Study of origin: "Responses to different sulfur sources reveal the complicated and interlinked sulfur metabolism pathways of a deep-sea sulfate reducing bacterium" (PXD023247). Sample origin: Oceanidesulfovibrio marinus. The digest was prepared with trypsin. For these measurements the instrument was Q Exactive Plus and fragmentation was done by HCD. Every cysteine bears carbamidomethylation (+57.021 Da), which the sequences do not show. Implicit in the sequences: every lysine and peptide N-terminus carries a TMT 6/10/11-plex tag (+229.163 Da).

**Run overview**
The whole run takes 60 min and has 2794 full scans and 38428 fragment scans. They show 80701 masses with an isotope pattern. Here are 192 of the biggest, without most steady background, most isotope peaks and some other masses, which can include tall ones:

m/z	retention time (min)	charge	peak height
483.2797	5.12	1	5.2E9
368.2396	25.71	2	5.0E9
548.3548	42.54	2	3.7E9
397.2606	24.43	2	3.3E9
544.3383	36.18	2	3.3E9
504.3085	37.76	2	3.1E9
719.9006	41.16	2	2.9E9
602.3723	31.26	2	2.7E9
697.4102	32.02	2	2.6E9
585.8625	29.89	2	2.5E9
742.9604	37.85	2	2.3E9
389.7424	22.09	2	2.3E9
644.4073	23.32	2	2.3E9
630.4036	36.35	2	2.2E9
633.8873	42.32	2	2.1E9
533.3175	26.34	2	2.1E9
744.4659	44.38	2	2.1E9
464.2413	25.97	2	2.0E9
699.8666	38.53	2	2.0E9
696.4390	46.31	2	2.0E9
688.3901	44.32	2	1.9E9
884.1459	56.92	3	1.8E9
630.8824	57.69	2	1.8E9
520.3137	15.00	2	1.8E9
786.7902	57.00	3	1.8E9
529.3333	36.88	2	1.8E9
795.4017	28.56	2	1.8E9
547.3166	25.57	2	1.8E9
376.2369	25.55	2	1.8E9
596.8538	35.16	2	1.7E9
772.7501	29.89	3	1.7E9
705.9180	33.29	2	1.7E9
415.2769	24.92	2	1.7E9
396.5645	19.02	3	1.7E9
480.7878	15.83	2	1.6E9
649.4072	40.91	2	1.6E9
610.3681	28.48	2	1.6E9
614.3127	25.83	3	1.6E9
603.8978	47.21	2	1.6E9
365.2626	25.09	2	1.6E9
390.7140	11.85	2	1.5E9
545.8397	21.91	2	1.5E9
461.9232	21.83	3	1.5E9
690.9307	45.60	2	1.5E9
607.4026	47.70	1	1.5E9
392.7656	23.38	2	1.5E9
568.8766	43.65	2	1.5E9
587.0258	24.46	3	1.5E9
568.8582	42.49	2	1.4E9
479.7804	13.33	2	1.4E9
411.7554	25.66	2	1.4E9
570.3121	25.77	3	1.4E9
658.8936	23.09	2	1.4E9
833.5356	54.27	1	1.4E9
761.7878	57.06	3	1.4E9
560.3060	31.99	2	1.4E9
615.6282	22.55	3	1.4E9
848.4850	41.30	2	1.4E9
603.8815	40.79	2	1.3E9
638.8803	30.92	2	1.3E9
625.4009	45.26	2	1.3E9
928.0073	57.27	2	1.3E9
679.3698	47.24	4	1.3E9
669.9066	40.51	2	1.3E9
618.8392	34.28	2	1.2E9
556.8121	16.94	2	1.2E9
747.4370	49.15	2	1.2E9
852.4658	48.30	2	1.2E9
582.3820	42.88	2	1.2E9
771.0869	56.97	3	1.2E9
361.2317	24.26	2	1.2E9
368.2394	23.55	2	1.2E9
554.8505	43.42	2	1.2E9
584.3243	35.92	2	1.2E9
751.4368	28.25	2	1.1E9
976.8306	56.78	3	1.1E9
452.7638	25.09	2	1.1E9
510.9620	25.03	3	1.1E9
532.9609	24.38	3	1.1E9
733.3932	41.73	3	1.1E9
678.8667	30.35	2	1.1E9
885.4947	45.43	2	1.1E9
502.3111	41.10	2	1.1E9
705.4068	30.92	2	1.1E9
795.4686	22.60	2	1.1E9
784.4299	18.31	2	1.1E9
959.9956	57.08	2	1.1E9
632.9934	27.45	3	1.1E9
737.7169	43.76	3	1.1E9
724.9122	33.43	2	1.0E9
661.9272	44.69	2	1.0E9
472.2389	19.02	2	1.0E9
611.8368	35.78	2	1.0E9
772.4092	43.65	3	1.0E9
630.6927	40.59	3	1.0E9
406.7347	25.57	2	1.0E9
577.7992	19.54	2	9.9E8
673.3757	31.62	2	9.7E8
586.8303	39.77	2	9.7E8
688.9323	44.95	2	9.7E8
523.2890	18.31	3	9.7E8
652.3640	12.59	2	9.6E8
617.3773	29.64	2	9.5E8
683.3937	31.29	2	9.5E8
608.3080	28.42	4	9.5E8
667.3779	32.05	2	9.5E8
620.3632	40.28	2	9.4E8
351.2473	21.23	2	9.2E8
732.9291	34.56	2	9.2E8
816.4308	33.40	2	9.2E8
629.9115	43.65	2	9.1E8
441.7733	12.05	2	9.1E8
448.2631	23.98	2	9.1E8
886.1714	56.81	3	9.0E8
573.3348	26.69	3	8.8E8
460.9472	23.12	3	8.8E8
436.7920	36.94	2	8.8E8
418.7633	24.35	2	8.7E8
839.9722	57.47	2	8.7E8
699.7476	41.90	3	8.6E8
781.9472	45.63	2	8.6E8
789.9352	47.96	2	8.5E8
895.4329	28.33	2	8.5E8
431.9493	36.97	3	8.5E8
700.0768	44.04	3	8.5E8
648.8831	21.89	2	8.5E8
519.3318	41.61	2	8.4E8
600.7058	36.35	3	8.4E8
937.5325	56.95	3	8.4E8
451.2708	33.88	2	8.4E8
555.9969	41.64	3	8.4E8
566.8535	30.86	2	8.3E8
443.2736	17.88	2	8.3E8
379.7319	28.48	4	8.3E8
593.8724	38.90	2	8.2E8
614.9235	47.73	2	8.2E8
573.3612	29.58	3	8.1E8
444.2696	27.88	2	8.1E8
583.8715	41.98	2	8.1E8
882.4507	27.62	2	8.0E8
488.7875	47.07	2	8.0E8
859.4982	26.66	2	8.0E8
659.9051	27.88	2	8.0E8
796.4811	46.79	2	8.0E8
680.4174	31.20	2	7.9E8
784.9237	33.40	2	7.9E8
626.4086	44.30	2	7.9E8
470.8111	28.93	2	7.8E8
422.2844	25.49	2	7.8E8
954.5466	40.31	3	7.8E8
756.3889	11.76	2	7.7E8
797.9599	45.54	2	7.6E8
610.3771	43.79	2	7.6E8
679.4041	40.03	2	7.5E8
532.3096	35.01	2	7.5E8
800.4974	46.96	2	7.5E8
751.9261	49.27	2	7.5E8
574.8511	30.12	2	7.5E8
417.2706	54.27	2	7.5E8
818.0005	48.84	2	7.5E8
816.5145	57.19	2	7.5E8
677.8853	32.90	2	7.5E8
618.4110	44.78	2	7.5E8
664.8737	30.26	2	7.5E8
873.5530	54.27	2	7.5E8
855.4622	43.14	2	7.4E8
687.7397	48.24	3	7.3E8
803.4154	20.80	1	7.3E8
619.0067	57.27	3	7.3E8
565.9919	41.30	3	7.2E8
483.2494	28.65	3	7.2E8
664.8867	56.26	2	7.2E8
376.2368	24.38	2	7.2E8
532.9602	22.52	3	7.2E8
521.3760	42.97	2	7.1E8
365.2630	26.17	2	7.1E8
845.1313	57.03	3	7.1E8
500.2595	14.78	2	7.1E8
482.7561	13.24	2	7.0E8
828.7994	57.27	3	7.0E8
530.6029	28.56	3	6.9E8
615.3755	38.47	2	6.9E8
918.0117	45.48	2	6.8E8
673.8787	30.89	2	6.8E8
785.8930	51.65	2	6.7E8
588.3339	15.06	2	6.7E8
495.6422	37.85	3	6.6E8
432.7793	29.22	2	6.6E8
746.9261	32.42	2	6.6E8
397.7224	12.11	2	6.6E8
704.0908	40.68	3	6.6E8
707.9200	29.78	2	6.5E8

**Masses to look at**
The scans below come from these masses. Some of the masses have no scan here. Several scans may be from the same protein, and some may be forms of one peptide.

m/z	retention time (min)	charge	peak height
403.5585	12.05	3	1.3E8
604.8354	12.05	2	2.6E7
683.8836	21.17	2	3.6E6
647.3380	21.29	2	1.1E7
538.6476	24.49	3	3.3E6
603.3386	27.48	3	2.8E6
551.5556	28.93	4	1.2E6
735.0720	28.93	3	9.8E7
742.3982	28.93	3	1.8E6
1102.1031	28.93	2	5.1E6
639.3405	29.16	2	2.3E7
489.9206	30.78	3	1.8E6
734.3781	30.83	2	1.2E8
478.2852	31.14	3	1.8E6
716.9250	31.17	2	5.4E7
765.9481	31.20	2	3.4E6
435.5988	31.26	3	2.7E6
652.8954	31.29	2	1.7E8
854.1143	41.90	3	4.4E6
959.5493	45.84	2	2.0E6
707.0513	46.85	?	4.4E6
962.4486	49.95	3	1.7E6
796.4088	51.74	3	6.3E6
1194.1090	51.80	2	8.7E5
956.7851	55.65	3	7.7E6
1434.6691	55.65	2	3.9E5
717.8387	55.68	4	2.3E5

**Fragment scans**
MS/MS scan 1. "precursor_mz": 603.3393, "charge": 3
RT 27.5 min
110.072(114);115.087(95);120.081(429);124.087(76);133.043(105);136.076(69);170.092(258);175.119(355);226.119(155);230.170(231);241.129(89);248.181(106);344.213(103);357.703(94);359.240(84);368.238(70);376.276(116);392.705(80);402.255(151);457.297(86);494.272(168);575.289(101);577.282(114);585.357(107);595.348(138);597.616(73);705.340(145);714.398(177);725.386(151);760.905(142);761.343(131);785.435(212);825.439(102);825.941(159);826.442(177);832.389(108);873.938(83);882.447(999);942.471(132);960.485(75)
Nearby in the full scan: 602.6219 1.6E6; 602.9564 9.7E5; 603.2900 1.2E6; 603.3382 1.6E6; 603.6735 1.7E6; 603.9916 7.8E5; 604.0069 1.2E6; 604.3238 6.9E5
Best candidate: KSELSGEMEAIR
How sure: likely
Protein: Uncharacterized protein (E8L03_10300, A0ABX6NFF3), if the peptide is right
Peak labels:
110.072(114) n/a;115.087(95) n/a;120.081(429) n/a;124.087(76) n/a;133.043(105) n/a;136.076(69) n/a;170.092(258) n/a;175.119(355) y1;226.119(155) n/a;230.170(231) tag ion;241.129(89) n/a;248.181(106) n/a;344.213(103) n/a;357.703(94) n/a;359.240(84) y3;368.238(70) n/a;376.276(116) n/a;392.705(80) n/a;402.255(151) b3^2+;457.297(86) n/a;494.272(168) n/a;575.289(101) n/a;577.282(114) n/a;585.357(107) n/a;595.348(138) b7^2+;597.616(73) n/a;705.340(145) n/a;714.398(177) n/a;725.386(151) b9^2+;760.905(142) b10^2+;761.343(131) n/a;785.435(212) n/a;825.439(102) n/a;825.941(159) n/a;826.442(177) n/a;832.389(108) n/a;873.938(83) n/a;882.447(999) n/a;942.471(132) n/a;960.485(75) n/a

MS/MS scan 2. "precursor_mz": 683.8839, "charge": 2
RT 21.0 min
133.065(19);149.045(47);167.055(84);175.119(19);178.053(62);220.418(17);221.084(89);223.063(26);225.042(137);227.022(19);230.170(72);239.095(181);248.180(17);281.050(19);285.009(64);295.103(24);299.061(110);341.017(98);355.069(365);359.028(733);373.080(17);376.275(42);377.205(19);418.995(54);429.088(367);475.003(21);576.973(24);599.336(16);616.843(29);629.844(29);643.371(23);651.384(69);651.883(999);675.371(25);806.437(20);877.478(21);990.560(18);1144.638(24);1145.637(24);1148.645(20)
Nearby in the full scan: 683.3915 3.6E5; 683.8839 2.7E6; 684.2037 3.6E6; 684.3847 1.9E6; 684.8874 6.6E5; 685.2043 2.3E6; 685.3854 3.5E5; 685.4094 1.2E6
Best candidate: M[Oxidation]LANCGVK
How sure: very likely
Protein: Cytidine deaminase (DQK91_14840, A0A6P1ZHK3)
Peak labels:
133.065(19) n/a;149.045(47) n/a;167.055(84) n/a;175.119(19) n/a;178.053(62) n/a;220.418(17) n/a;221.084(89) n/a;223.063(26) n/a;225.042(137) n/a;227.022(19) n/a;230.170(72) tag ion;239.095(181) n/a;248.180(17) n/a;281.050(19) n/a;285.009(64) n/a;295.103(24) n/a;299.061(110) n/a;341.017(98) n/a;355.069(365) n/a;359.028(733) n/a;373.080(17) n/a;376.275(42) y1;377.205(19) b1;418.995(54) n/a;429.088(367) n/a;475.003(21) n/a;576.973(24) n/a;599.336(16) n/a;616.843(29) n/a;629.844(29) n/a;643.371(23) n/a;651.384(69) n/a;651.883(999) prec-64^2+;675.371(25) b4;806.437(20) y5;877.478(21) y6;990.560(18) y7;1144.638(24) n/a;1145.637(24) n/a;1148.645(20) n/a

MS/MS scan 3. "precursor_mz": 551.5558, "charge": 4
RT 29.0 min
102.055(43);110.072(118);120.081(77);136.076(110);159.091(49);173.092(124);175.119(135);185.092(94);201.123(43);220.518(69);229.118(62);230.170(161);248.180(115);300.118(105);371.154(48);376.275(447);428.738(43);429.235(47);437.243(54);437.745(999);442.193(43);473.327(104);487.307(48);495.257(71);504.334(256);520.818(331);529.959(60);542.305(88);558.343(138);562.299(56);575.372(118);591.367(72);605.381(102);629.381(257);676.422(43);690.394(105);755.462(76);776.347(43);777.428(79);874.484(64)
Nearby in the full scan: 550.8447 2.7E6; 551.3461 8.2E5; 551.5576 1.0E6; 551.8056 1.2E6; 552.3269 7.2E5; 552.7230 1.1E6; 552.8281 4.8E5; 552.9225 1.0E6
Best candidate: ISQAPTQDAVESAATQK
How sure: very likely
Protein: Uncharacterized protein (E8L03_10300, A0ABX6NFF3)
Peak labels:
102.055(43) imm. E;110.072(118) n/a;120.081(77) n/a;136.076(110) n/a;159.091(49) n/a;173.092(124) n/a;175.119(135) n/a;185.092(94) n/a;201.123(43) n/a;220.518(69) n/a;229.118(62) n/a;230.170(161) tag ion;248.180(115) n/a;300.118(105) n/a;371.154(48) n/a;376.275(447) y1;428.738(43) n/a;429.235(47) n/a;437.243(54) n/a;437.745(999) n/a;442.193(43) internal-PTQD;473.327(104) n/a;487.307(48) y2-17;495.257(71) n/a;504.334(256) y2;520.818(331) n/a;529.959(60) n/a;542.305(88) n/a;558.343(138) b3;562.299(56) n/a;575.372(118) n/a;591.367(72) n/a;605.381(102) y3;629.381(257) b4;676.422(43) y4;690.394(105) n/a;755.462(76) n/a;776.347(43) n/a;777.428(79) n/a;874.484(64) n/a

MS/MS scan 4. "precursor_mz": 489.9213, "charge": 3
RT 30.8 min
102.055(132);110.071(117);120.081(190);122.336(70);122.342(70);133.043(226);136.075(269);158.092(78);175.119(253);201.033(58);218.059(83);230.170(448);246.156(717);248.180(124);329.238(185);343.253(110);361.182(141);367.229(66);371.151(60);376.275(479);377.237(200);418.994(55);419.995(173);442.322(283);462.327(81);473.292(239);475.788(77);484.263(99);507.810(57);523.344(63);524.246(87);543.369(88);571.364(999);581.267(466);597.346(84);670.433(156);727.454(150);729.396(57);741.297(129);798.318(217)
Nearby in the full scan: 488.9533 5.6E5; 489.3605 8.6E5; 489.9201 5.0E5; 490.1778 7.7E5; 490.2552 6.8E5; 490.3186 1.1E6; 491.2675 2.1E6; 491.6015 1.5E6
Best candidate: VLEVGCGYDAR
How sure: near certain
Protein: Class I SAM-dependent methyltransferase (DQK91_05480, A0A6P1ZP06)
Peak labels:
102.055(132) imm. E;110.071(117) n/a;120.081(190) n/a;122.336(70) n/a;122.342(70) n/a;133.043(226) imm. C(cam);136.075(269) imm. Y;158.092(78) y1-17;175.119(253) y1;201.033(58) n/a;218.059(83) internal-GC;230.170(448) tag ion;246.156(717) y2;248.180(124) n/a;329.238(185) b1;343.253(110) n/a;361.182(141) y3;367.229(66) n/a;371.151(60) y6^2+;376.275(479) n/a;377.237(200) n/a;418.994(55) n/a;419.995(173) n/a;442.322(283) b2;462.327(81) n/a;473.292(239) n/a;475.788(77) n/a;484.263(99) n/a;507.810(57) n/a;523.344(63) n/a;524.246(87) y4;543.369(88) a3;571.364(999) b3;581.267(466) y5;597.346(84) n/a;670.433(156) b4;727.454(150) b5;729.396(57) n/a;741.297(129) y6;798.318(217) y7

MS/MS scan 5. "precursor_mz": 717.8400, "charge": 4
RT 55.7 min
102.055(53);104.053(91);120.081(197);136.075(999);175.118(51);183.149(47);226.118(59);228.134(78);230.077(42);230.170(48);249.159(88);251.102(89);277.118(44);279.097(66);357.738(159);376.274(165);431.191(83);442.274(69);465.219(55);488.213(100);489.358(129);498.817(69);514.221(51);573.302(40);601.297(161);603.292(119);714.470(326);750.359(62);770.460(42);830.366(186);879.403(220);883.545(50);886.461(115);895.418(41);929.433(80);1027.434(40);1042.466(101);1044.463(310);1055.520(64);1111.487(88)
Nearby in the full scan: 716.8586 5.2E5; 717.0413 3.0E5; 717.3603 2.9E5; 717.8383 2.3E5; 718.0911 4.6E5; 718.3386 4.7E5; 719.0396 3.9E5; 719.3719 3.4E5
Best candidate: GDSNFEYMEGDLFECMPQLK
How sure: very likely
Protein: Class I SAM-dependent methyltransferase (DQK91_05480, A0A6P1ZP06)
Peak labels:
102.055(53) imm. E;104.053(91) imm. M;120.081(197) imm. F;136.075(999) imm. Y;175.118(51) n/a;183.149(47) n/a;226.118(59) internal-PQ;228.134(78) n/a;230.077(42) n/a;230.170(48) tag ion;249.159(88) n/a;251.102(89) n/a;277.118(44) internal-FE;279.097(66) n/a;357.738(159) y4^2+;376.274(165) y1;431.191(83) n/a;442.274(69) n/a;465.219(55) n/a;488.213(100) n/a;489.358(129) y2;498.817(69) n/a;514.221(51) n/a;573.302(40) n/a;601.297(161) n/a;603.292(119) b4;714.470(326) y4;750.359(62) b5;770.460(42) n/a;830.366(186) n/a;879.403(220) b6;883.545(50) n/a;886.461(115) n/a;895.418(41) n/a;929.433(80) n/a;1027.434(40) n/a;1042.466(101) b7;1044.463(310) n/a;1055.520(64) n/a;1111.487(88) n/a

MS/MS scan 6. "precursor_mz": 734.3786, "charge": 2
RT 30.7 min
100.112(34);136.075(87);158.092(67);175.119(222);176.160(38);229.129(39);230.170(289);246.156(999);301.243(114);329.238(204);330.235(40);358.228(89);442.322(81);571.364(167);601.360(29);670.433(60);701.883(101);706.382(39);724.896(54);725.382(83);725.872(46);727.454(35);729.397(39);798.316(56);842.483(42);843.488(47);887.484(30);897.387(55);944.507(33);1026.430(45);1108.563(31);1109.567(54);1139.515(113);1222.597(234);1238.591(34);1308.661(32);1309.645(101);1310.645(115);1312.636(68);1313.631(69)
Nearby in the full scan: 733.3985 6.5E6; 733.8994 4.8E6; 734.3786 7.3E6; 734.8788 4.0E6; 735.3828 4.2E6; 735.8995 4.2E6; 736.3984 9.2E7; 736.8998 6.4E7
Same neutral mass as scan 4, at another charge and at about the same time. Recurring here: scan 4's b1, b2, b3, b4, b5, y1, y2 and y7.
Best candidate: VLEVGCGYDAR
How sure: near certain
Protein: Class I SAM-dependent methyltransferase (DQK91_05480, A0A6P1ZP06)
Peak labels:
100.112(34) n/a;136.075(87) imm. Y;158.092(67) y1-17;175.119(222) y1;176.160(38) n/a;229.129(39) y2-17;230.170(289) tag ion;246.156(999) y2;301.243(114) a1;329.238(204) b1;330.235(40) n/a;358.228(89) n/a;442.322(81) b2;571.364(167) b3;601.360(29) n/a;670.433(60) b4;701.883(101) n/a;706.382(39) n/a;724.896(54) n/a;725.382(83) n/a;725.872(46) n/a;727.454(35) b5;729.397(39) n/a;798.316(56) y7;842.483(42) n/a;843.488(47) n/a;887.484(30) b6;897.387(55) y8;944.507(33) b7;1026.430(45) y9;1108.563(31) n/a;1109.567(54) n/a;1139.515(113) y10;1222.597(234) b9;1238.591(34) n/a;1308.661(32) n/a;1309.645(101) n/a;1310.645(115) n/a;1312.636(68) n/a;1313.631(69) n/a

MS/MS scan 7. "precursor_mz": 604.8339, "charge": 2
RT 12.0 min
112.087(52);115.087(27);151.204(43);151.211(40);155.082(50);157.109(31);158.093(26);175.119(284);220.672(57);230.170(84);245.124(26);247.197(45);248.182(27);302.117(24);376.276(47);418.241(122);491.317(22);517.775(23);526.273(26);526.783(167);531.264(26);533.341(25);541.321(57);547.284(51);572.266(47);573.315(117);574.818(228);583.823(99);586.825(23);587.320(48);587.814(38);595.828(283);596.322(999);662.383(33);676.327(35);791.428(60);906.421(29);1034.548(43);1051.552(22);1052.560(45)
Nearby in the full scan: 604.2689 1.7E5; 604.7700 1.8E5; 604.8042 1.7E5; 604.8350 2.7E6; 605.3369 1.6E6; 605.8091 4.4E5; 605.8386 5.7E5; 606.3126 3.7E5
Best candidate: FREEGVSR
How sure: near certain
Protein: Uncharacterized protein (E8L03_10300, A0ABX6NFF3)
Peak labels:
112.087(52) imm. R-17;115.087(27) n/a;151.204(43) n/a;151.211(40) n/a;155.082(50) n/a;157.109(31) y1-18;158.093(26) y1-17;175.119(284) y1;220.672(57) n/a;230.170(84) tag ion;245.124(26) y2-17;247.197(45) n/a;248.182(27) n/a;302.117(24) n/a;376.276(47) n/a;418.241(122) y4;491.317(22) n/a;517.775(23) b7^2+;526.273(26) n/a;526.783(167) n/a;531.264(26) n/a;533.341(25) b2;541.321(57) n/a;547.284(51) y5;572.266(47) n/a;573.315(117) n/a;574.818(228) n/a;583.823(99) n/a;586.825(23) n/a;587.320(48) n/a;587.814(38) n/a;595.828(283) prec-18^2+;596.322(999) prec-17^2+;662.383(33) b3;676.327(35) y6;791.428(60) b4;906.421(29) n/a;1034.548(43) b7;1051.552(22) n/a;1052.560(45) n/a

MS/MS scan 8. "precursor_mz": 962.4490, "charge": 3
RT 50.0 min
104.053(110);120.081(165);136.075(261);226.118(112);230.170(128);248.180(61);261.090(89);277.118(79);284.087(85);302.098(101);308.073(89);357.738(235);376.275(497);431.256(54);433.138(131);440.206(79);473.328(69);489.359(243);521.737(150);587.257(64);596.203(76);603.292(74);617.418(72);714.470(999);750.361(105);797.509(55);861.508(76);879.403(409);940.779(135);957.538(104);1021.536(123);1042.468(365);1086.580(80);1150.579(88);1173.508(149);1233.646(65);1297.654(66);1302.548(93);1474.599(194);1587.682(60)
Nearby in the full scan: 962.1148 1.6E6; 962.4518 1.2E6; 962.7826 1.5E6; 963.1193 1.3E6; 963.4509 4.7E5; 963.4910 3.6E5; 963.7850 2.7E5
Best candidate: GDSNFEYMEGDLFECM[Oxidation]PQLK selected as M+1
How sure: near certain
Protein: Class I SAM-dependent methyltransferase (DQK91_05480, A0A6P1ZP06)
Peak labels:
104.053(110) imm. M;120.081(165) imm. F;136.075(261) imm. Y;226.118(112) internal-PQ;230.170(128) tag ion;248.180(61) n/a;261.090(89) internal-ME;277.118(79) internal-FE;284.087(85) internal-EGD-18;302.098(101) internal-EGD;308.073(89) internal-CM[Oxidation];357.738(235) y4^2+;376.275(497) y1;431.256(54) y5^2+;433.138(131) internal-MEGD;440.206(79) n/a;473.328(69) n/a;489.359(243) y2;521.737(150) n/a;587.257(64) n/a;596.203(76) n/a;603.292(74) b4;617.418(72) y3;714.470(999) y4;750.361(105) b5;797.509(55) y5-64;861.508(76) y5;879.403(409) b6;940.779(135) prec-64^3+;957.538(104) y6-64;1021.536(123) y6;1042.468(365) b7;1086.580(80) y7-64;1150.579(88) y7;1173.508(149) b8;1233.646(65) y8-64;1297.654(66) y8;1302.548(93) b9;1474.599(194) b11;1587.682(60) b12

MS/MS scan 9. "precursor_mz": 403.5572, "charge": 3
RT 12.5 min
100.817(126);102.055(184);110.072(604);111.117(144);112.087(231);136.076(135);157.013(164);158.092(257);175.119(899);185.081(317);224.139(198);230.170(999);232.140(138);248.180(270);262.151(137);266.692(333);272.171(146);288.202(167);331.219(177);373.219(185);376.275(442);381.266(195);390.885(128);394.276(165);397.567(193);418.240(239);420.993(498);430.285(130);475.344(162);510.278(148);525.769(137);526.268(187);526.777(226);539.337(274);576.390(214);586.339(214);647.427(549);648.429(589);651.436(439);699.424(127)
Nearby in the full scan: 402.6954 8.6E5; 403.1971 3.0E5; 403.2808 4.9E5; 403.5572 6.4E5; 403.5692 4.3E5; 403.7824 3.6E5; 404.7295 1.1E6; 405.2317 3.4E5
Best candidate: FREEGVSR
How sure: very likely
Protein: Uncharacterized protein (E8L03_10300, A0ABX6NFF3)
Peak labels:
100.817(126) n/a;102.055(184) imm. E;110.072(604) n/a;111.117(144) n/a;112.087(231) imm. R-17;136.076(135) n/a;157.013(164) n/a;158.092(257) y1-17;175.119(899) y1;185.081(317) n/a;224.139(198) n/a;230.170(999) tag ion;232.140(138) n/a;248.180(270) n/a;262.151(137) y2;266.692(333) n/a;272.171(146) n/a;288.202(167) n/a;331.219(177) n/a;373.219(185) n/a;376.275(442) n/a;381.266(195) n/a;390.885(128) n/a;394.276(165) n/a;397.567(193) n/a;418.240(239) y4;420.993(498) n/a;430.285(130) n/a;475.344(162) n/a;510.278(148) n/a;525.769(137) n/a;526.268(187) n/a;526.777(226) n/a;539.337(274) n/a;576.390(214) n/a;586.339(214) n/a;647.427(549) n/a;648.429(589) n/a;651.436(439) n/a;699.424(127) n/a

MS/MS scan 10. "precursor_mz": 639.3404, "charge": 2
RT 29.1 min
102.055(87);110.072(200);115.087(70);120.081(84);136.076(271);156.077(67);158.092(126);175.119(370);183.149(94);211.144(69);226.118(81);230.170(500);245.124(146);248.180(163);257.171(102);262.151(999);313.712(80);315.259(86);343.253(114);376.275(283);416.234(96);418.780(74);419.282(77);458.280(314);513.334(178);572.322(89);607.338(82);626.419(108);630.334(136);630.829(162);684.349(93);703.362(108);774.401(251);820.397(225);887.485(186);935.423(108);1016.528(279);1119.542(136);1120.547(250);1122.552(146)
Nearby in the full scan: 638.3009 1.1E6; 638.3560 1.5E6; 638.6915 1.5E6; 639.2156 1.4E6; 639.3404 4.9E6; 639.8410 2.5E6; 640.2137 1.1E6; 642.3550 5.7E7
Best candidate: LDNMALESR
How sure: near certain
Protein: Uncharacterized protein (E8L03_10300, A0ABX6NFF3)
Peak labels:
102.055(87) imm. E;110.072(200) n/a;115.087(70) n/a;120.081(84) n/a;136.076(271) n/a;156.077(67) n/a;158.092(126) y1-17;175.119(370) y1;183.149(94) n/a;211.144(69) n/a;226.118(81) n/a;230.170(500) tag ion;245.124(146) y2-17;248.180(163) n/a;257.171(102) n/a;262.151(999) y2;313.712(80) n/a;315.259(86) a1;343.253(114) b1;376.275(283) n/a;416.234(96) n/a;418.780(74) n/a;419.282(77) n/a;458.280(314) b2;513.334(178) n/a;572.322(89) b3;607.338(82) n/a;626.419(108) n/a;630.334(136) prec-18^2+;630.829(162) prec-17^2+;684.349(93) n/a;703.362(108) b4;774.401(251) b5;820.397(225) y7;887.485(186) b6;935.423(108) y8;1016.528(279) b7;1119.542(136) n/a;1120.547(250) n/a;1122.552(146) n/a

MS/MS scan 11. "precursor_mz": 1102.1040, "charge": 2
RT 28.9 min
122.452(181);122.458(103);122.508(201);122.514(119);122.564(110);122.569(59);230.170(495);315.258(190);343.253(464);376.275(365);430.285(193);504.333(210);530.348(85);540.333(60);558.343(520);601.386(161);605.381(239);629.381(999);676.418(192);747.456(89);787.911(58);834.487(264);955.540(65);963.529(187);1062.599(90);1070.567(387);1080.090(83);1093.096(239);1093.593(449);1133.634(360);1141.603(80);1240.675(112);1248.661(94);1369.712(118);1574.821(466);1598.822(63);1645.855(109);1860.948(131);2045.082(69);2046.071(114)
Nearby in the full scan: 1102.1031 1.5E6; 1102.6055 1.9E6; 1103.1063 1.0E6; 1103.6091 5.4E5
The same neutral mass as scan 3, in a different charge state and at about the same time. The peaks in common include that scan's b3, b4, y1, y2, y3 and y4.
Best candidate: ISQAPTQDAVESAATQK
How sure: near certain
Protein: Uncharacterized protein (E8L03_10300, A0ABX6NFF3)
Peak labels:
122.452(181) n/a;122.458(103) n/a;122.508(201) n/a;122.514(119) n/a;122.564(110) n/a;122.569(59) n/a;230.170(495) tag ion;315.258(190) a1;343.253(464) b1;376.275(365) y1;430.285(193) b2;504.333(210) y2;530.348(85) a3;540.333(60) b3-18;558.343(520) b3;601.386(161) a4;605.381(239) y3;629.381(999) b4;676.418(192) y4;747.456(89) y5;787.911(58) y13^2+;834.487(264) y6;955.540(65) b7;963.529(187) y7;1062.599(90) y8;1070.567(387) b8;1080.090(83) n/a;1093.096(239) prec-18^2+;1093.593(449) prec-17^2+;1133.634(360) y9;1141.603(80) b9;1240.675(112) b10;1248.661(94) y10;1369.712(118) b11;1574.821(466) y13;1598.822(63) b14;1645.855(109) y14;1860.948(131) y16;2045.082(69) n/a;2046.071(114) n/a

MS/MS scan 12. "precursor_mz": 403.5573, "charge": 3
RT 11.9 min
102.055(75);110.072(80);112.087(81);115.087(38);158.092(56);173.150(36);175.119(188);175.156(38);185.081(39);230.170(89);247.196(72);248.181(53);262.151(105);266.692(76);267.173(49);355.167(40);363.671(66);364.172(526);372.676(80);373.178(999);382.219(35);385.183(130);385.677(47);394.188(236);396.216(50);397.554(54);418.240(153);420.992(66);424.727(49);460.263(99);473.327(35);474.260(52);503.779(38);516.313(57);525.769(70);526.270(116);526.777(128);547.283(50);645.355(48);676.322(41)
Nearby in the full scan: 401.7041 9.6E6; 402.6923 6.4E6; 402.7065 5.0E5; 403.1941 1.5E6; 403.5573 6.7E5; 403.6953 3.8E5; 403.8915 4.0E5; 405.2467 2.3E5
The same precursor as scan 9. The peaks in common include scan 9's y1, y2 and y4.
Best candidate: FREEGVSR
How sure: near certain
Protein: Uncharacterized protein (E8L03_10300, A0ABX6NFF3)
Peak labels:
102.055(75) imm. E;110.072(80) n/a;112.087(81) imm. R-17;115.087(38) n/a;158.092(56) y1-17;173.150(36) n/a;175.119(188) y1;175.156(38) n/a;185.081(39) n/a;230.170(89) tag ion;247.196(72) n/a;248.181(53) n/a;262.151(105) y2;266.692(76) n/a;267.173(49) b2^2+;355.167(40) n/a;363.671(66) n/a;364.172(526) n/a;372.676(80) n/a;373.178(999) n/a;382.219(35) n/a;385.183(130) n/a;385.677(47) n/a;394.188(236) n/a;396.216(50) b4^2+;397.554(54) prec-18^3+;418.240(153) y4;420.992(66) n/a;424.727(49) b5^2+;460.263(99) n/a;473.327(35) n/a;474.260(52) b6^2+;503.779(38) n/a;516.313(57) b2-17;525.769(70) n/a;526.270(116) n/a;526.777(128) n/a;547.283(50) y5;645.355(48) b3-17;676.322(41) y6

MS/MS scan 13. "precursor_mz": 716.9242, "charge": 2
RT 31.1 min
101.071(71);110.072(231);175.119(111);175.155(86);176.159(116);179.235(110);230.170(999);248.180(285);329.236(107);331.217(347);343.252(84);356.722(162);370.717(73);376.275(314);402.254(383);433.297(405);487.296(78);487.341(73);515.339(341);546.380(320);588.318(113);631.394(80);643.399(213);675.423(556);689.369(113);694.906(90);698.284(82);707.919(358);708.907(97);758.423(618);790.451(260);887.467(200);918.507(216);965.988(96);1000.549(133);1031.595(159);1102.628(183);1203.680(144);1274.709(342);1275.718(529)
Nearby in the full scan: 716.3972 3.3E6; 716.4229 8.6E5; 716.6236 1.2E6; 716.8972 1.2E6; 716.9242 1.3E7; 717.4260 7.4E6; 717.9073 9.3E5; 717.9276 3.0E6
Best candidate: TALQDELGK
How sure: near certain
Protein: Uncharacterized protein (E8L03_10300, A0ABX6NFF3)
Peak labels:
101.071(71) imm. Q;110.072(231) n/a;175.119(111) n/a;175.155(86) n/a;176.159(116) n/a;179.235(110) n/a;230.170(999) tag ion;248.180(285) n/a;329.236(107) n/a;331.217(347) b1;343.252(84) n/a;356.722(162) n/a;370.717(73) n/a;376.275(314) y1;402.254(383) b2;433.297(405) y2;487.296(78) n/a;487.341(73) a3;515.339(341) b3;546.380(320) y3;588.318(113) n/a;631.394(80) n/a;643.399(213) b4;675.423(556) y4;689.369(113) n/a;694.906(90) n/a;698.284(82) n/a;707.919(358) prec-18^2+;708.907(97) n/a;758.423(618) b5;790.451(260) y5;887.467(200) b6;918.507(216) y6;965.988(96) n/a;1000.549(133) b7;1031.595(159) y7;1102.628(183) y8;1203.680(144) n/a;1274.709(342) n/a;1275.718(529) n/a

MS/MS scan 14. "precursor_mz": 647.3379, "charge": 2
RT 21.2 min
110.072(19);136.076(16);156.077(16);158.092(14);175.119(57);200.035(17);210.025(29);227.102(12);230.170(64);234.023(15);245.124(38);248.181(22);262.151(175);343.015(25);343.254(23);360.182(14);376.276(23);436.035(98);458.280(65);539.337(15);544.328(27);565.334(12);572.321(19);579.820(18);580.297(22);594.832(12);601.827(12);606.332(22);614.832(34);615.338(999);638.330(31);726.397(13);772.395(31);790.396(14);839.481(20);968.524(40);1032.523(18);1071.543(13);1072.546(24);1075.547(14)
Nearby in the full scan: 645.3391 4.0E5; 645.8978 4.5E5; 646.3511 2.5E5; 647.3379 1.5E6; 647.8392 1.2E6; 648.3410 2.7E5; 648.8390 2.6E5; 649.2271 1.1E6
Against scan 10, the neutral mass is about 15.99 Da heavier. Shared peaks include scan 10's b1, b2, b3, y1 and y2. Moved by the same mass: that scan's b5 to 790.396, b7 to 1032.523.
Best candidate: LDNM[Oxidation]ALESR
How sure: near certain
Protein: Uncharacterized protein (E8L03_10300, A0ABX6NFF3)
Peak labels:
110.072(19) n/a;136.076(16) n/a;156.077(16) n/a;158.092(14) y1-17;175.119(57) y1;200.035(17) n/a;210.025(29) n/a;227.102(12) n/a;230.170(64) tag ion;234.023(15) n/a;245.124(38) y2-17;248.181(22) n/a;262.151(175) y2;343.015(25) n/a;343.254(23) b1;360.182(14) n/a;376.276(23) n/a;436.035(98) n/a;458.280(65) b2;539.337(15) n/a;544.328(27) a3;565.334(12) n/a;572.321(19) b3;579.820(18) n/a;580.297(22) n/a;594.832(12) n/a;601.827(12) n/a;606.332(22) n/a;614.832(34) n/a;615.338(999) prec-64^2+;638.330(31) prec-18^2+;726.397(13) b5-64;772.395(31) y7-64;790.396(14) b5;839.481(20) b6-64;968.524(40) b7-64;1032.523(18) b7;1071.543(13) n/a;1072.546(24) n/a;1075.547(14) n/a

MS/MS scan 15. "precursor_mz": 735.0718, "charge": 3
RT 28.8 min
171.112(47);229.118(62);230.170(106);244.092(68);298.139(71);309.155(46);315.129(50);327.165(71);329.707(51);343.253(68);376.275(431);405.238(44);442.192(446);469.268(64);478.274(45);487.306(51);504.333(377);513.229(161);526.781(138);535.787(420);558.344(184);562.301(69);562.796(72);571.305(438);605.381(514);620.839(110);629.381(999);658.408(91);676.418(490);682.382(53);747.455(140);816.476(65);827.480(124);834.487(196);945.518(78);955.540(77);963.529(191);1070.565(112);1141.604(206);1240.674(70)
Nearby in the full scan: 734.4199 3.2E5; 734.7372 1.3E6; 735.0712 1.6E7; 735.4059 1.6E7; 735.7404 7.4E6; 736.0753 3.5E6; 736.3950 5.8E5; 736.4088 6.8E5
The same neutral mass as scan 11, at another charge and at about the same time. Recurring here: that scan's b10, y1, y2, y3, y4, y5, y6 and y7.
Best candidate: ISQAPTQDAVESAATQK
How sure: near certain
Protein: Uncharacterized protein (E8L03_10300, A0ABX6NFF3)
Peak labels:
171.112(47) internal-AV;229.118(62) internal-VE;230.170(106) tag ion;244.092(68) internal-QD;298.139(71) n/a;309.155(46) internal-PTQ-18;315.129(50) internal-QDA;327.165(71) internal-PTQ;329.707(51) y4-18^2+;343.253(68) b1;376.275(431) y1;405.238(44) n/a;442.192(446) internal-PTQD;469.268(64) n/a;478.274(45) n/a;487.306(51) y2-17;504.333(377) y2;513.229(161) internal-PTQDA;526.781(138) n/a;535.787(420) n/a;558.344(184) b3;562.301(69) n/a;562.796(72) n/a;571.305(438) n/a;605.381(514) y3;620.839(110) n/a;629.381(999) b4;658.408(91) y4-18;676.418(490) y4;682.382(53) n/a;747.455(140) y5;816.476(65) y6-18;827.480(124) b6;834.487(196) y6;945.518(78) y7-18;955.540(77) b7;963.529(191) y7;1070.565(112) b8;1141.604(206) b9;1240.674(70) b10

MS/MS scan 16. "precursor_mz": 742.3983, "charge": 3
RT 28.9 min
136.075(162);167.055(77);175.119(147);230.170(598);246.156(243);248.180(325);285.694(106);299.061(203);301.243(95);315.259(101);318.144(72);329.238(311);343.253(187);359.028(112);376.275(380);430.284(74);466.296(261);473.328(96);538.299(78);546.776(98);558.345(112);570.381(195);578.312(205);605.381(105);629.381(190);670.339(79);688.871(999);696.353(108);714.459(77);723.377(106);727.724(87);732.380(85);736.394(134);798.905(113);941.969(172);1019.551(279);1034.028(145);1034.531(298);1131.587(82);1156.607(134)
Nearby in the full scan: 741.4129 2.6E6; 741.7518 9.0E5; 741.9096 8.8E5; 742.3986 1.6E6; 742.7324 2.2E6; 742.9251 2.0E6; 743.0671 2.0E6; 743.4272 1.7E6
Best candidate: ISQAPTQDAVESAATQK with a sodium ion in place of a proton (+21.982 Da) (unlocalised)
How sure: toss-up
Protein: Uncharacterized protein (E8L03_10300, A0ABX6NFF3), if the peptide is right
Peak labels:
136.075(162) n/a;167.055(77) n/a;175.119(147) n/a;230.170(598) tag ion;246.156(243) n/a;248.180(325) n/a;285.694(106) n/a;299.061(203) n/a;301.243(95) n/a;315.259(101) a1;318.144(72) n/a;329.238(311) n/a;343.253(187) b1;359.028(112) n/a;376.275(380) y1;430.284(74) b2;466.296(261) n/a;473.328(96) n/a;538.299(78) n/a;546.776(98) n/a;558.345(112) b3;570.381(195) n/a;578.312(205) y9^2+;605.381(105) y3;629.381(190) b4;670.339(79) n/a;688.871(999) n/a;696.353(108) n/a;714.459(77) n/a;723.377(106) n/a;727.724(87) n/a;732.380(85) n/a;736.394(134) prec-18^3+;798.905(113) y13^2+;941.969(172) y16^2+;1019.551(279) n/a;1034.028(145) n/a;1034.531(298) n/a;1131.587(82) n/a;1156.607(134) n/a

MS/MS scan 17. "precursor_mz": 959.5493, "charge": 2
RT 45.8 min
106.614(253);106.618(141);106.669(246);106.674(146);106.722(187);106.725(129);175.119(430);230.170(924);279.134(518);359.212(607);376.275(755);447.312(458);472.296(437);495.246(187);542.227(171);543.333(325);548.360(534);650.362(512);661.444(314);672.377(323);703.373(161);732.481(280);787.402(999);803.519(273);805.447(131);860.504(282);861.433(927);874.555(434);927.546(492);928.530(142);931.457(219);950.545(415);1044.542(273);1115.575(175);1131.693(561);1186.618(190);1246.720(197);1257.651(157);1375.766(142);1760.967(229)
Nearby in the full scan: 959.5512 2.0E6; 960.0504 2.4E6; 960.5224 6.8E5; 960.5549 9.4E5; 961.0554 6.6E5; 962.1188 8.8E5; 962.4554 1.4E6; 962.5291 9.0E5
Best candidate: ELAEN[Deamidated]GSIAAALTAK
How sure: near certain
Protein: Uncharacterized protein (E8L03_10300, A0ABX6NFF3)
Peak labels:
106.614(253) n/a;106.618(141) n/a;106.669(246) n/a;106.674(146) n/a;106.722(187) n/a;106.725(129) n/a;175.119(430) n/a;230.170(924) tag ion;279.134(518) n/a;359.212(607) b1;376.275(755) y1;447.312(458) y2;472.296(437) b2;495.246(187) n/a;542.227(171) n/a;543.333(325) b3;548.360(534) y3;650.362(512) n/a;661.444(314) y4;672.377(323) b4;703.373(161) n/a;732.481(280) y5;787.402(999) b5;803.519(273) y6;805.447(131) n/a;860.504(282) n/a;861.433(927) n/a;874.555(434) y7;927.546(492) n/a;928.530(142) n/a;931.457(219) b7;950.545(415) prec-18^2+;1044.542(273) b8;1115.575(175) b9;1131.693(561) y10;1186.618(190) b10;1246.720(197) y11;1257.651(157) b11;1375.766(142) y12;1760.967(229) n/a

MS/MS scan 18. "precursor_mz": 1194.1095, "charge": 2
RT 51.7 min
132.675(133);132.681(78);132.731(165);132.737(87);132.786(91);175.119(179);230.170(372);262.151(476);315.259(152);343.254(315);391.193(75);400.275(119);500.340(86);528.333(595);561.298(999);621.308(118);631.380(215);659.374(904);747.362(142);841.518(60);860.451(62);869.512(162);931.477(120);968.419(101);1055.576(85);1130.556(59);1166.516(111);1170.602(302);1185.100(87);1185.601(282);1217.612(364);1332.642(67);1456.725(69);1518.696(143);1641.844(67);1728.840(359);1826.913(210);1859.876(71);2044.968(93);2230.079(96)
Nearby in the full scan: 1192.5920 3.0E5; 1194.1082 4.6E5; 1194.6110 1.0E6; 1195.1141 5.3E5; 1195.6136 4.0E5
Best candidate: LGQMPIGEDASQAIADAVESR
How sure: near certain
Protein: Uncharacterized protein (E8L03_10300, A0ABX6NFF3)
Peak labels:
132.675(133) n/a;132.681(78) n/a;132.731(165) n/a;132.737(87) n/a;132.786(91) n/a;175.119(179) y1;230.170(372) tag ion;262.151(476) y2;315.259(152) a1;343.254(315) b1;391.193(75) y3;400.275(119) b2;500.340(86) a3;528.333(595) b3;561.298(999) y5;621.308(118) n/a;631.380(215) a4;659.374(904) b4;747.362(142) y7;841.518(60) a6;860.451(62) y8;869.512(162) b6;931.477(120) y9;968.419(101) n/a;1055.576(85) b8;1130.556(59) n/a;1166.516(111) n/a;1170.602(302) b9;1185.100(87) prec-18^2+;1185.601(282) prec-17^2+;1217.612(364) y12;1332.642(67) y13;1456.725(69) b12;1518.696(143) y15;1641.844(67) n/a;1728.840(359) y17;1826.913(210) b16;1859.876(71) y18;2044.968(93) y20;2230.079(96) n/a

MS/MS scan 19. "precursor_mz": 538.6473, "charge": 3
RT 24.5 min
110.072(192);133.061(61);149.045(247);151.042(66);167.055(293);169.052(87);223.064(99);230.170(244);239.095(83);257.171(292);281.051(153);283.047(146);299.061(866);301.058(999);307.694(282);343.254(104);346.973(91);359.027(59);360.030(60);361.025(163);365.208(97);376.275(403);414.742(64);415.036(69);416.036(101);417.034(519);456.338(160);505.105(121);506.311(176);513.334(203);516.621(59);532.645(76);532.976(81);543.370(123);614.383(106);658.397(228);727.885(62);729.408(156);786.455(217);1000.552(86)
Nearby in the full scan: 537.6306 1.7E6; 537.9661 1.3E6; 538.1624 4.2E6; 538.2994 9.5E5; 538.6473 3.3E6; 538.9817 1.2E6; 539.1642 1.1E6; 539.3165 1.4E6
Best candidate: IISN[Deamidated]QVDTHK
How sure: near certain
Protein: Class I SAM-dependent methyltransferase (DQK91_05480, A0A6P1ZP06)
Peak labels:
110.072(192) imm. H;133.061(61) n/a;149.045(247) n/a;151.042(66) n/a;167.055(293) n/a;169.052(87) n/a;223.064(99) n/a;230.170(244) tag ion;239.095(83) n/a;257.171(292) y2^2+;281.051(153) n/a;283.047(146) n/a;299.061(866) n/a;301.058(999) n/a;307.694(282) y3^2+;343.254(104) b1;346.973(91) n/a;359.027(59) n/a;360.030(60) n/a;361.025(163) n/a;365.208(97) y4^2+;376.275(403) y1;414.742(64) y5^2+;415.036(69) n/a;416.036(101) n/a;417.034(519) n/a;456.338(160) b2;505.105(121) n/a;506.311(176) n/a;513.334(203) y2;516.621(59) n/a;532.645(76) prec-18^3+;532.976(81) prec-17^3+;543.370(123) b3;614.383(106) y3;658.397(228) b4;727.885(62) n/a;729.408(156) y4;786.455(217) b5;1000.552(86) b7

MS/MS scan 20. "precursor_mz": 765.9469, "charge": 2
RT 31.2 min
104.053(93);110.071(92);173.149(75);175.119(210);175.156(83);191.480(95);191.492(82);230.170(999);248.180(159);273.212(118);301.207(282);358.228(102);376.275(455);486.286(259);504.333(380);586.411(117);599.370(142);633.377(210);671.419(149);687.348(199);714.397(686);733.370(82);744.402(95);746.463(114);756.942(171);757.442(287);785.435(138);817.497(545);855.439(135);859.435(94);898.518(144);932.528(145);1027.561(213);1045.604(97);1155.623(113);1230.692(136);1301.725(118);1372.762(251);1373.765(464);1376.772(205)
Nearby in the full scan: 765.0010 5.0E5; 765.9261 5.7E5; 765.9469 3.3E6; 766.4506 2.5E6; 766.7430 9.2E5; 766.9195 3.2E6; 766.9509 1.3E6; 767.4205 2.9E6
Best candidate: AGQLDALEQK
How sure: near certain
Protein: Uncharacterized protein (E8L03_10300, A0ABX6NFF3)
Peak labels:
104.053(93) n/a;110.071(92) n/a;173.149(75) n/a;175.119(210) n/a;175.156(83) n/a;191.480(95) n/a;191.492(82) n/a;230.170(999) tag ion;248.180(159) n/a;273.212(118) a1;301.207(282) b1;358.228(102) b2;376.275(455) y1;486.286(259) b3;504.333(380) y2;586.411(117) n/a;599.370(142) b4;633.377(210) y3;671.419(149) n/a;687.348(199) n/a;714.397(686) b5;733.370(82) n/a;744.402(95) n/a;746.463(114) y4;756.942(171) prec-18^2+;757.442(287) a6;785.435(138) b6;817.497(545) y5;855.439(135) n/a;859.435(94) n/a;898.518(144) b7;932.528(145) y6;1027.561(213) b8;1045.604(97) y7;1155.623(113) b9;1230.692(136) y9;1301.725(118) n/a;1372.762(251) n/a;1373.765(464) n/a;1376.772(205) n/a

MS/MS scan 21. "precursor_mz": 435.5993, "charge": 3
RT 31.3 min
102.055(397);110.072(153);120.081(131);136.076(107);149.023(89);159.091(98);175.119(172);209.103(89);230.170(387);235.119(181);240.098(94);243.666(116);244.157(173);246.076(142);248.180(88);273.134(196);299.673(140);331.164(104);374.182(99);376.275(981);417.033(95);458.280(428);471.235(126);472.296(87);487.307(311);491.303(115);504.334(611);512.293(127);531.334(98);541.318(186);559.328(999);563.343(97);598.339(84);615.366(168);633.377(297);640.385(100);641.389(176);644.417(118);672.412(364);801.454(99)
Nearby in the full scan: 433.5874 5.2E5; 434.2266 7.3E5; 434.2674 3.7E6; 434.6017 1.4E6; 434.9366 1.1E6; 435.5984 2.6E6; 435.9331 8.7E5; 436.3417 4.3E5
Best candidate: LDTLEQK
How sure: near certain
Protein: Uncharacterized protein (E8L03_10300, A0ABX6NFF3)
Peak labels:
102.055(397) imm. E;110.072(153) n/a;120.081(131) n/a;136.076(107) n/a;149.023(89) n/a;159.091(98) n/a;175.119(172) n/a;209.103(89) n/a;230.170(387) tag ion;235.119(181) n/a;240.098(94) n/a;243.666(116) n/a;244.157(173) y2-17^2+;246.076(142) n/a;248.180(88) n/a;273.134(196) n/a;299.673(140) n/a;331.164(104) n/a;374.182(99) n/a;376.275(981) y1;417.033(95) n/a;458.280(428) b2;471.235(126) n/a;472.296(87) n/a;487.307(311) y2-17;491.303(115) n/a;504.334(611) y2;512.293(127) n/a;531.334(98) a3;541.318(186) b3-18;559.328(999) b3;563.343(97) n/a;598.339(84) n/a;615.366(168) y3-18;633.377(297) y3;640.385(100) n/a;641.389(176) n/a;644.417(118) a4;672.412(364) b4;801.454(99) b5

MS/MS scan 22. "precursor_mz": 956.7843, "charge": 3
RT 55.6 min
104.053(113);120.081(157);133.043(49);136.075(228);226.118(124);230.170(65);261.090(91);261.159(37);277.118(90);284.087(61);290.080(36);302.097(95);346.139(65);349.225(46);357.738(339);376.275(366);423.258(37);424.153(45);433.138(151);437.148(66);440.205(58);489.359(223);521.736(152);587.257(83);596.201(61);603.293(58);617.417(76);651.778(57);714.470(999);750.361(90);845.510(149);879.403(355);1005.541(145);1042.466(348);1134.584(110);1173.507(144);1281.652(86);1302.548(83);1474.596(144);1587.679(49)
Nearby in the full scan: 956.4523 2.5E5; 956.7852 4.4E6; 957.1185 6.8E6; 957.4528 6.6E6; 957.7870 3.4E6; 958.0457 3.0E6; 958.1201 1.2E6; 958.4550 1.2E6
The same neutral mass as scan 5, at another charge and at about the same time. The peaks in common include scan 5's b4, b5, b6, b7, y1, y2, y4 and y4^2+.
Best candidate: GDSNFEYMEGDLFECMPQLK
How sure: near certain
Protein: Class I SAM-dependent methyltransferase (DQK91_05480, A0A6P1ZP06)
Peak labels:
104.053(113) imm. M;120.081(157) imm. F;133.043(49) imm. C(cam);136.075(228) imm. Y;226.118(124) internal-PQ;230.170(65) tag ion;261.090(91) internal-ME;261.159(37) internal-LF;277.118(90) internal-FE;284.087(61) internal-EGD-18;290.080(36) internal-EC;302.097(95) internal-EGD;346.139(65) n/a;349.225(46) y4-17^2+;357.738(339) y4^2+;376.275(366) y1;423.258(37) y5^2+;424.153(45) internal-EYM;433.138(151) internal-MEGD;437.148(66) internal-FEC;440.205(58) n/a;489.359(223) y2;521.736(152) n/a;587.257(83) n/a;596.201(61) n/a;603.293(58) b4;617.417(76) y3;651.778(57) n/a;714.470(999) y4;750.361(90) b5;845.510(149) y5;879.403(355) b6;1005.541(145) y6;1042.466(348) b7;1134.584(110) y7;1173.507(144) b8;1281.652(86) y8;1302.548(83) b9;1474.596(144) b11;1587.679(49) b12

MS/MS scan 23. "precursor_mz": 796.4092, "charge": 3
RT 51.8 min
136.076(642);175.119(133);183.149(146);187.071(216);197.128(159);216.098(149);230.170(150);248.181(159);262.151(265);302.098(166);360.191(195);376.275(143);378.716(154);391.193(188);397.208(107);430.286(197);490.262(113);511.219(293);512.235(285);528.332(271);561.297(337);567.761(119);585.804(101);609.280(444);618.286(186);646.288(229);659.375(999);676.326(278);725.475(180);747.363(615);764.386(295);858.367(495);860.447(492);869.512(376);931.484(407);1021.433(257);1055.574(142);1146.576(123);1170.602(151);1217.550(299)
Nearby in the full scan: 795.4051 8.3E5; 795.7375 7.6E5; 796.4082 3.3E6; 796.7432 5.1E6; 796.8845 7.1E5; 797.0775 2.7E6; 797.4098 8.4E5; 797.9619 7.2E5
The same neutral mass as scan 18, in a different charge state and at about the same time. The peaks in common include that scan's b9, y1, y2, y3, y5, y7, y8 and y9.
Best candidate: LGQMPIGEDASQAIADAVESR
How sure: near certain
Protein: Uncharacterized protein (E8L03_10300, A0ABX6NFF3)
Peak labels:
136.076(642) n/a;175.119(133) y1;183.149(146) n/a;187.071(216) internal-GE;197.128(159) n/a;216.098(149) internal-SQ;230.170(150) tag ion;248.181(159) n/a;262.151(265) y2;302.098(166) internal-GED;360.191(195) n/a;376.275(143) n/a;378.716(154) n/a;391.193(188) y3;397.208(107) internal-PIGE;430.286(197) n/a;490.262(113) y4;511.219(293) n/a;512.235(285) internal-PIGED;528.332(271) b3;561.297(337) y5;567.761(119) n/a;585.804(101) n/a;609.280(444) n/a;618.286(186) n/a;646.288(229) n/a;659.375(999) b4;676.326(278) y6;725.475(180) n/a;747.363(615) y7;764.386(295) n/a;858.367(495) n/a;860.447(492) y8;869.512(376) b6;931.484(407) y9;1021.433(257) n/a;1055.574(142) b8;1146.576(123) y11;1170.602(151) b9;1217.550(299) n/a

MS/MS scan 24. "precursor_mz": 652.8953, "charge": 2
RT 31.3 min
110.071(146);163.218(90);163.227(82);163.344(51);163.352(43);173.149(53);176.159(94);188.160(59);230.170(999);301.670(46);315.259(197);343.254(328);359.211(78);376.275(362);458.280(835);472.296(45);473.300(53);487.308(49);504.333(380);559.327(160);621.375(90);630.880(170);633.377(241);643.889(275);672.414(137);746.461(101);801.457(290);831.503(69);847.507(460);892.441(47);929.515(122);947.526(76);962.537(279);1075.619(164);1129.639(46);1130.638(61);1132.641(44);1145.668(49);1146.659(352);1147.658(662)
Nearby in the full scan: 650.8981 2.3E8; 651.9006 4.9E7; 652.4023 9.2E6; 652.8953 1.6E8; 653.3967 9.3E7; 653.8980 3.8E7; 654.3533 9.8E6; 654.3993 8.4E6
The same neutral mass as scan 21, in a different charge state and at about the same time. Recurring here: scan 21's b2, b3, b4, b5, y1, y2 and y3.
Best candidate: LDTLEQK
How sure: near certain
Protein: Uncharacterized protein (E8L03_10300, A0ABX6NFF3)
Peak labels:
110.071(146) n/a;163.218(90) n/a;163.227(82) n/a;163.344(51) n/a;163.352(43) n/a;173.149(53) n/a;176.159(94) n/a;188.160(59) n/a;230.170(999) tag ion;301.670(46) n/a;315.259(197) a1;343.254(328) b1;359.211(78) n/a;376.275(362) y1;458.280(835) b2;472.296(45) n/a;473.300(53) n/a;487.308(49) y2-17;504.333(380) y2;559.327(160) b3;621.375(90) n/a;630.880(170) n/a;633.377(241) y3;643.889(275) prec-18^2+;672.414(137) b4;746.461(101) y4;801.457(290) b5;831.503(69) n/a;847.507(460) y5;892.441(47) n/a;929.515(122) b6;947.526(76) n/a;962.537(279) y6;1075.619(164) n/a;1129.639(46) n/a;1130.638(61) n/a;1132.641(44) n/a;1145.668(49) n/a;1146.659(352) n/a;1147.658(662) n/a

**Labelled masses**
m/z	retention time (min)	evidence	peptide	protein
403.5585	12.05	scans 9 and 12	FREEGVSR	Uncharacterized protein (A0ABX6NFF3)
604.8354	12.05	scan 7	FREEGVSR	Uncharacterized protein (A0ABX6NFF3)
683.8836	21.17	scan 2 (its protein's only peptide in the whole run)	M[Oxidation]LANCGVK	Cytidine deaminase (A0A6P1ZHK3) (rests on one peptide)
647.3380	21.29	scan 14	LDNM[Oxidation]ALESR	Uncharacterized protein (A0ABX6NFF3)
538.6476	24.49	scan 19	IISN[Deamidated]QVDTHK	Class I SAM-dependent methyltransferase (A0A6P1ZP06)
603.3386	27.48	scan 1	KSELSGEMEAIR (uncertain)	Uncharacterized protein (A0ABX6NFF3), if the peptide is right
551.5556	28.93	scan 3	ISQAPTQDAVESAATQK	Uncharacterized protein (A0ABX6NFF3)
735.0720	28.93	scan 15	ISQAPTQDAVESAATQK	Uncharacterized protein (A0ABX6NFF3)
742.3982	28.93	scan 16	ISQAPTQDAVESAATQK with a sodium ion in place of a proton (+21.982 Da); the site is not settled (only a guess)	Uncharacterized protein (A0ABX6NFF3), if the peptide is right
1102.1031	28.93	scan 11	ISQAPTQDAVESAATQK	Uncharacterized protein (A0ABX6NFF3)
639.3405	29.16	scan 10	LDNMALESR	Uncharacterized protein (A0ABX6NFF3)
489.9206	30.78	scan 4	VLEVGCGYDAR	Class I SAM-dependent methyltransferase (A0A6P1ZP06)
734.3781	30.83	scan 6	VLEVGCGYDAR	Class I SAM-dependent methyltransferase (A0A6P1ZP06)
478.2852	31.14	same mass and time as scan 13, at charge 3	TALQDELGK	Uncharacterized protein (A0ABX6NFF3)
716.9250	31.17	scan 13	TALQDELGK	Uncharacterized protein (A0ABX6NFF3)
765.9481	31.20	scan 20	AGQLDALEQK	Uncharacterized protein (A0ABX6NFF3)
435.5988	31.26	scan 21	LDTLEQK	Uncharacterized protein (A0ABX6NFF3)
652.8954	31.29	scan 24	LDTLEQK	Uncharacterized protein (A0ABX6NFF3)
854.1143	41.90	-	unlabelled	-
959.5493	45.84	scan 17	ELAEN[Deamidated]GSIAAALTAK	Uncharacterized protein (A0ABX6NFF3)
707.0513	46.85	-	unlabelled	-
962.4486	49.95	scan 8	GDSNFEYMEGDLFECM[Oxidation]PQLK selected as M+1	Class I SAM-dependent methyltransferase (A0A6P1ZP06)
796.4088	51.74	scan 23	LGQMPIGEDASQAIADAVESR	Uncharacterized protein (A0ABX6NFF3)
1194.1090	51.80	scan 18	LGQMPIGEDASQAIADAVESR	Uncharacterized protein (A0ABX6NFF3)
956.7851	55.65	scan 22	GDSNFEYMEGDLFECMPQLK	Class I SAM-dependent methyltransferase (A0A6P1ZP06)
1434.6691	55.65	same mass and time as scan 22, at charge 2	GDSNFEYMEGDLFECMPQLK	Class I SAM-dependent methyltransferase (A0A6P1ZP06)
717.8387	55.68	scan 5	GDSNFEYMEGDLFECMPQLK	Class I SAM-dependent methyltransferase (A0A6P1ZP06)

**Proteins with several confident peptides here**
- Scans 3, 7, 9, 10, 11, 12, 13, 14, 15, 17, 18, 20, 21, 23 and 24: 8 peptides of Uncharacterized protein (E8L03_10300, A0ABX6NFF3). These scans cover residues 667-683, 697-713, 790-804, 1042-1050, 1075-1083, 1152-1159 and 1245-1265 of its 1347 residues. Scans 1 and 16 may belong here too.
- Scans 4, 5, 6, 8, 19 and 22: 3 peptides of Class I SAM-dependent methyltransferase (DQK91_05480, A0A6P1ZP06). These scans cover residues 51-61, 86-105 and 168-177 of its 219 residues.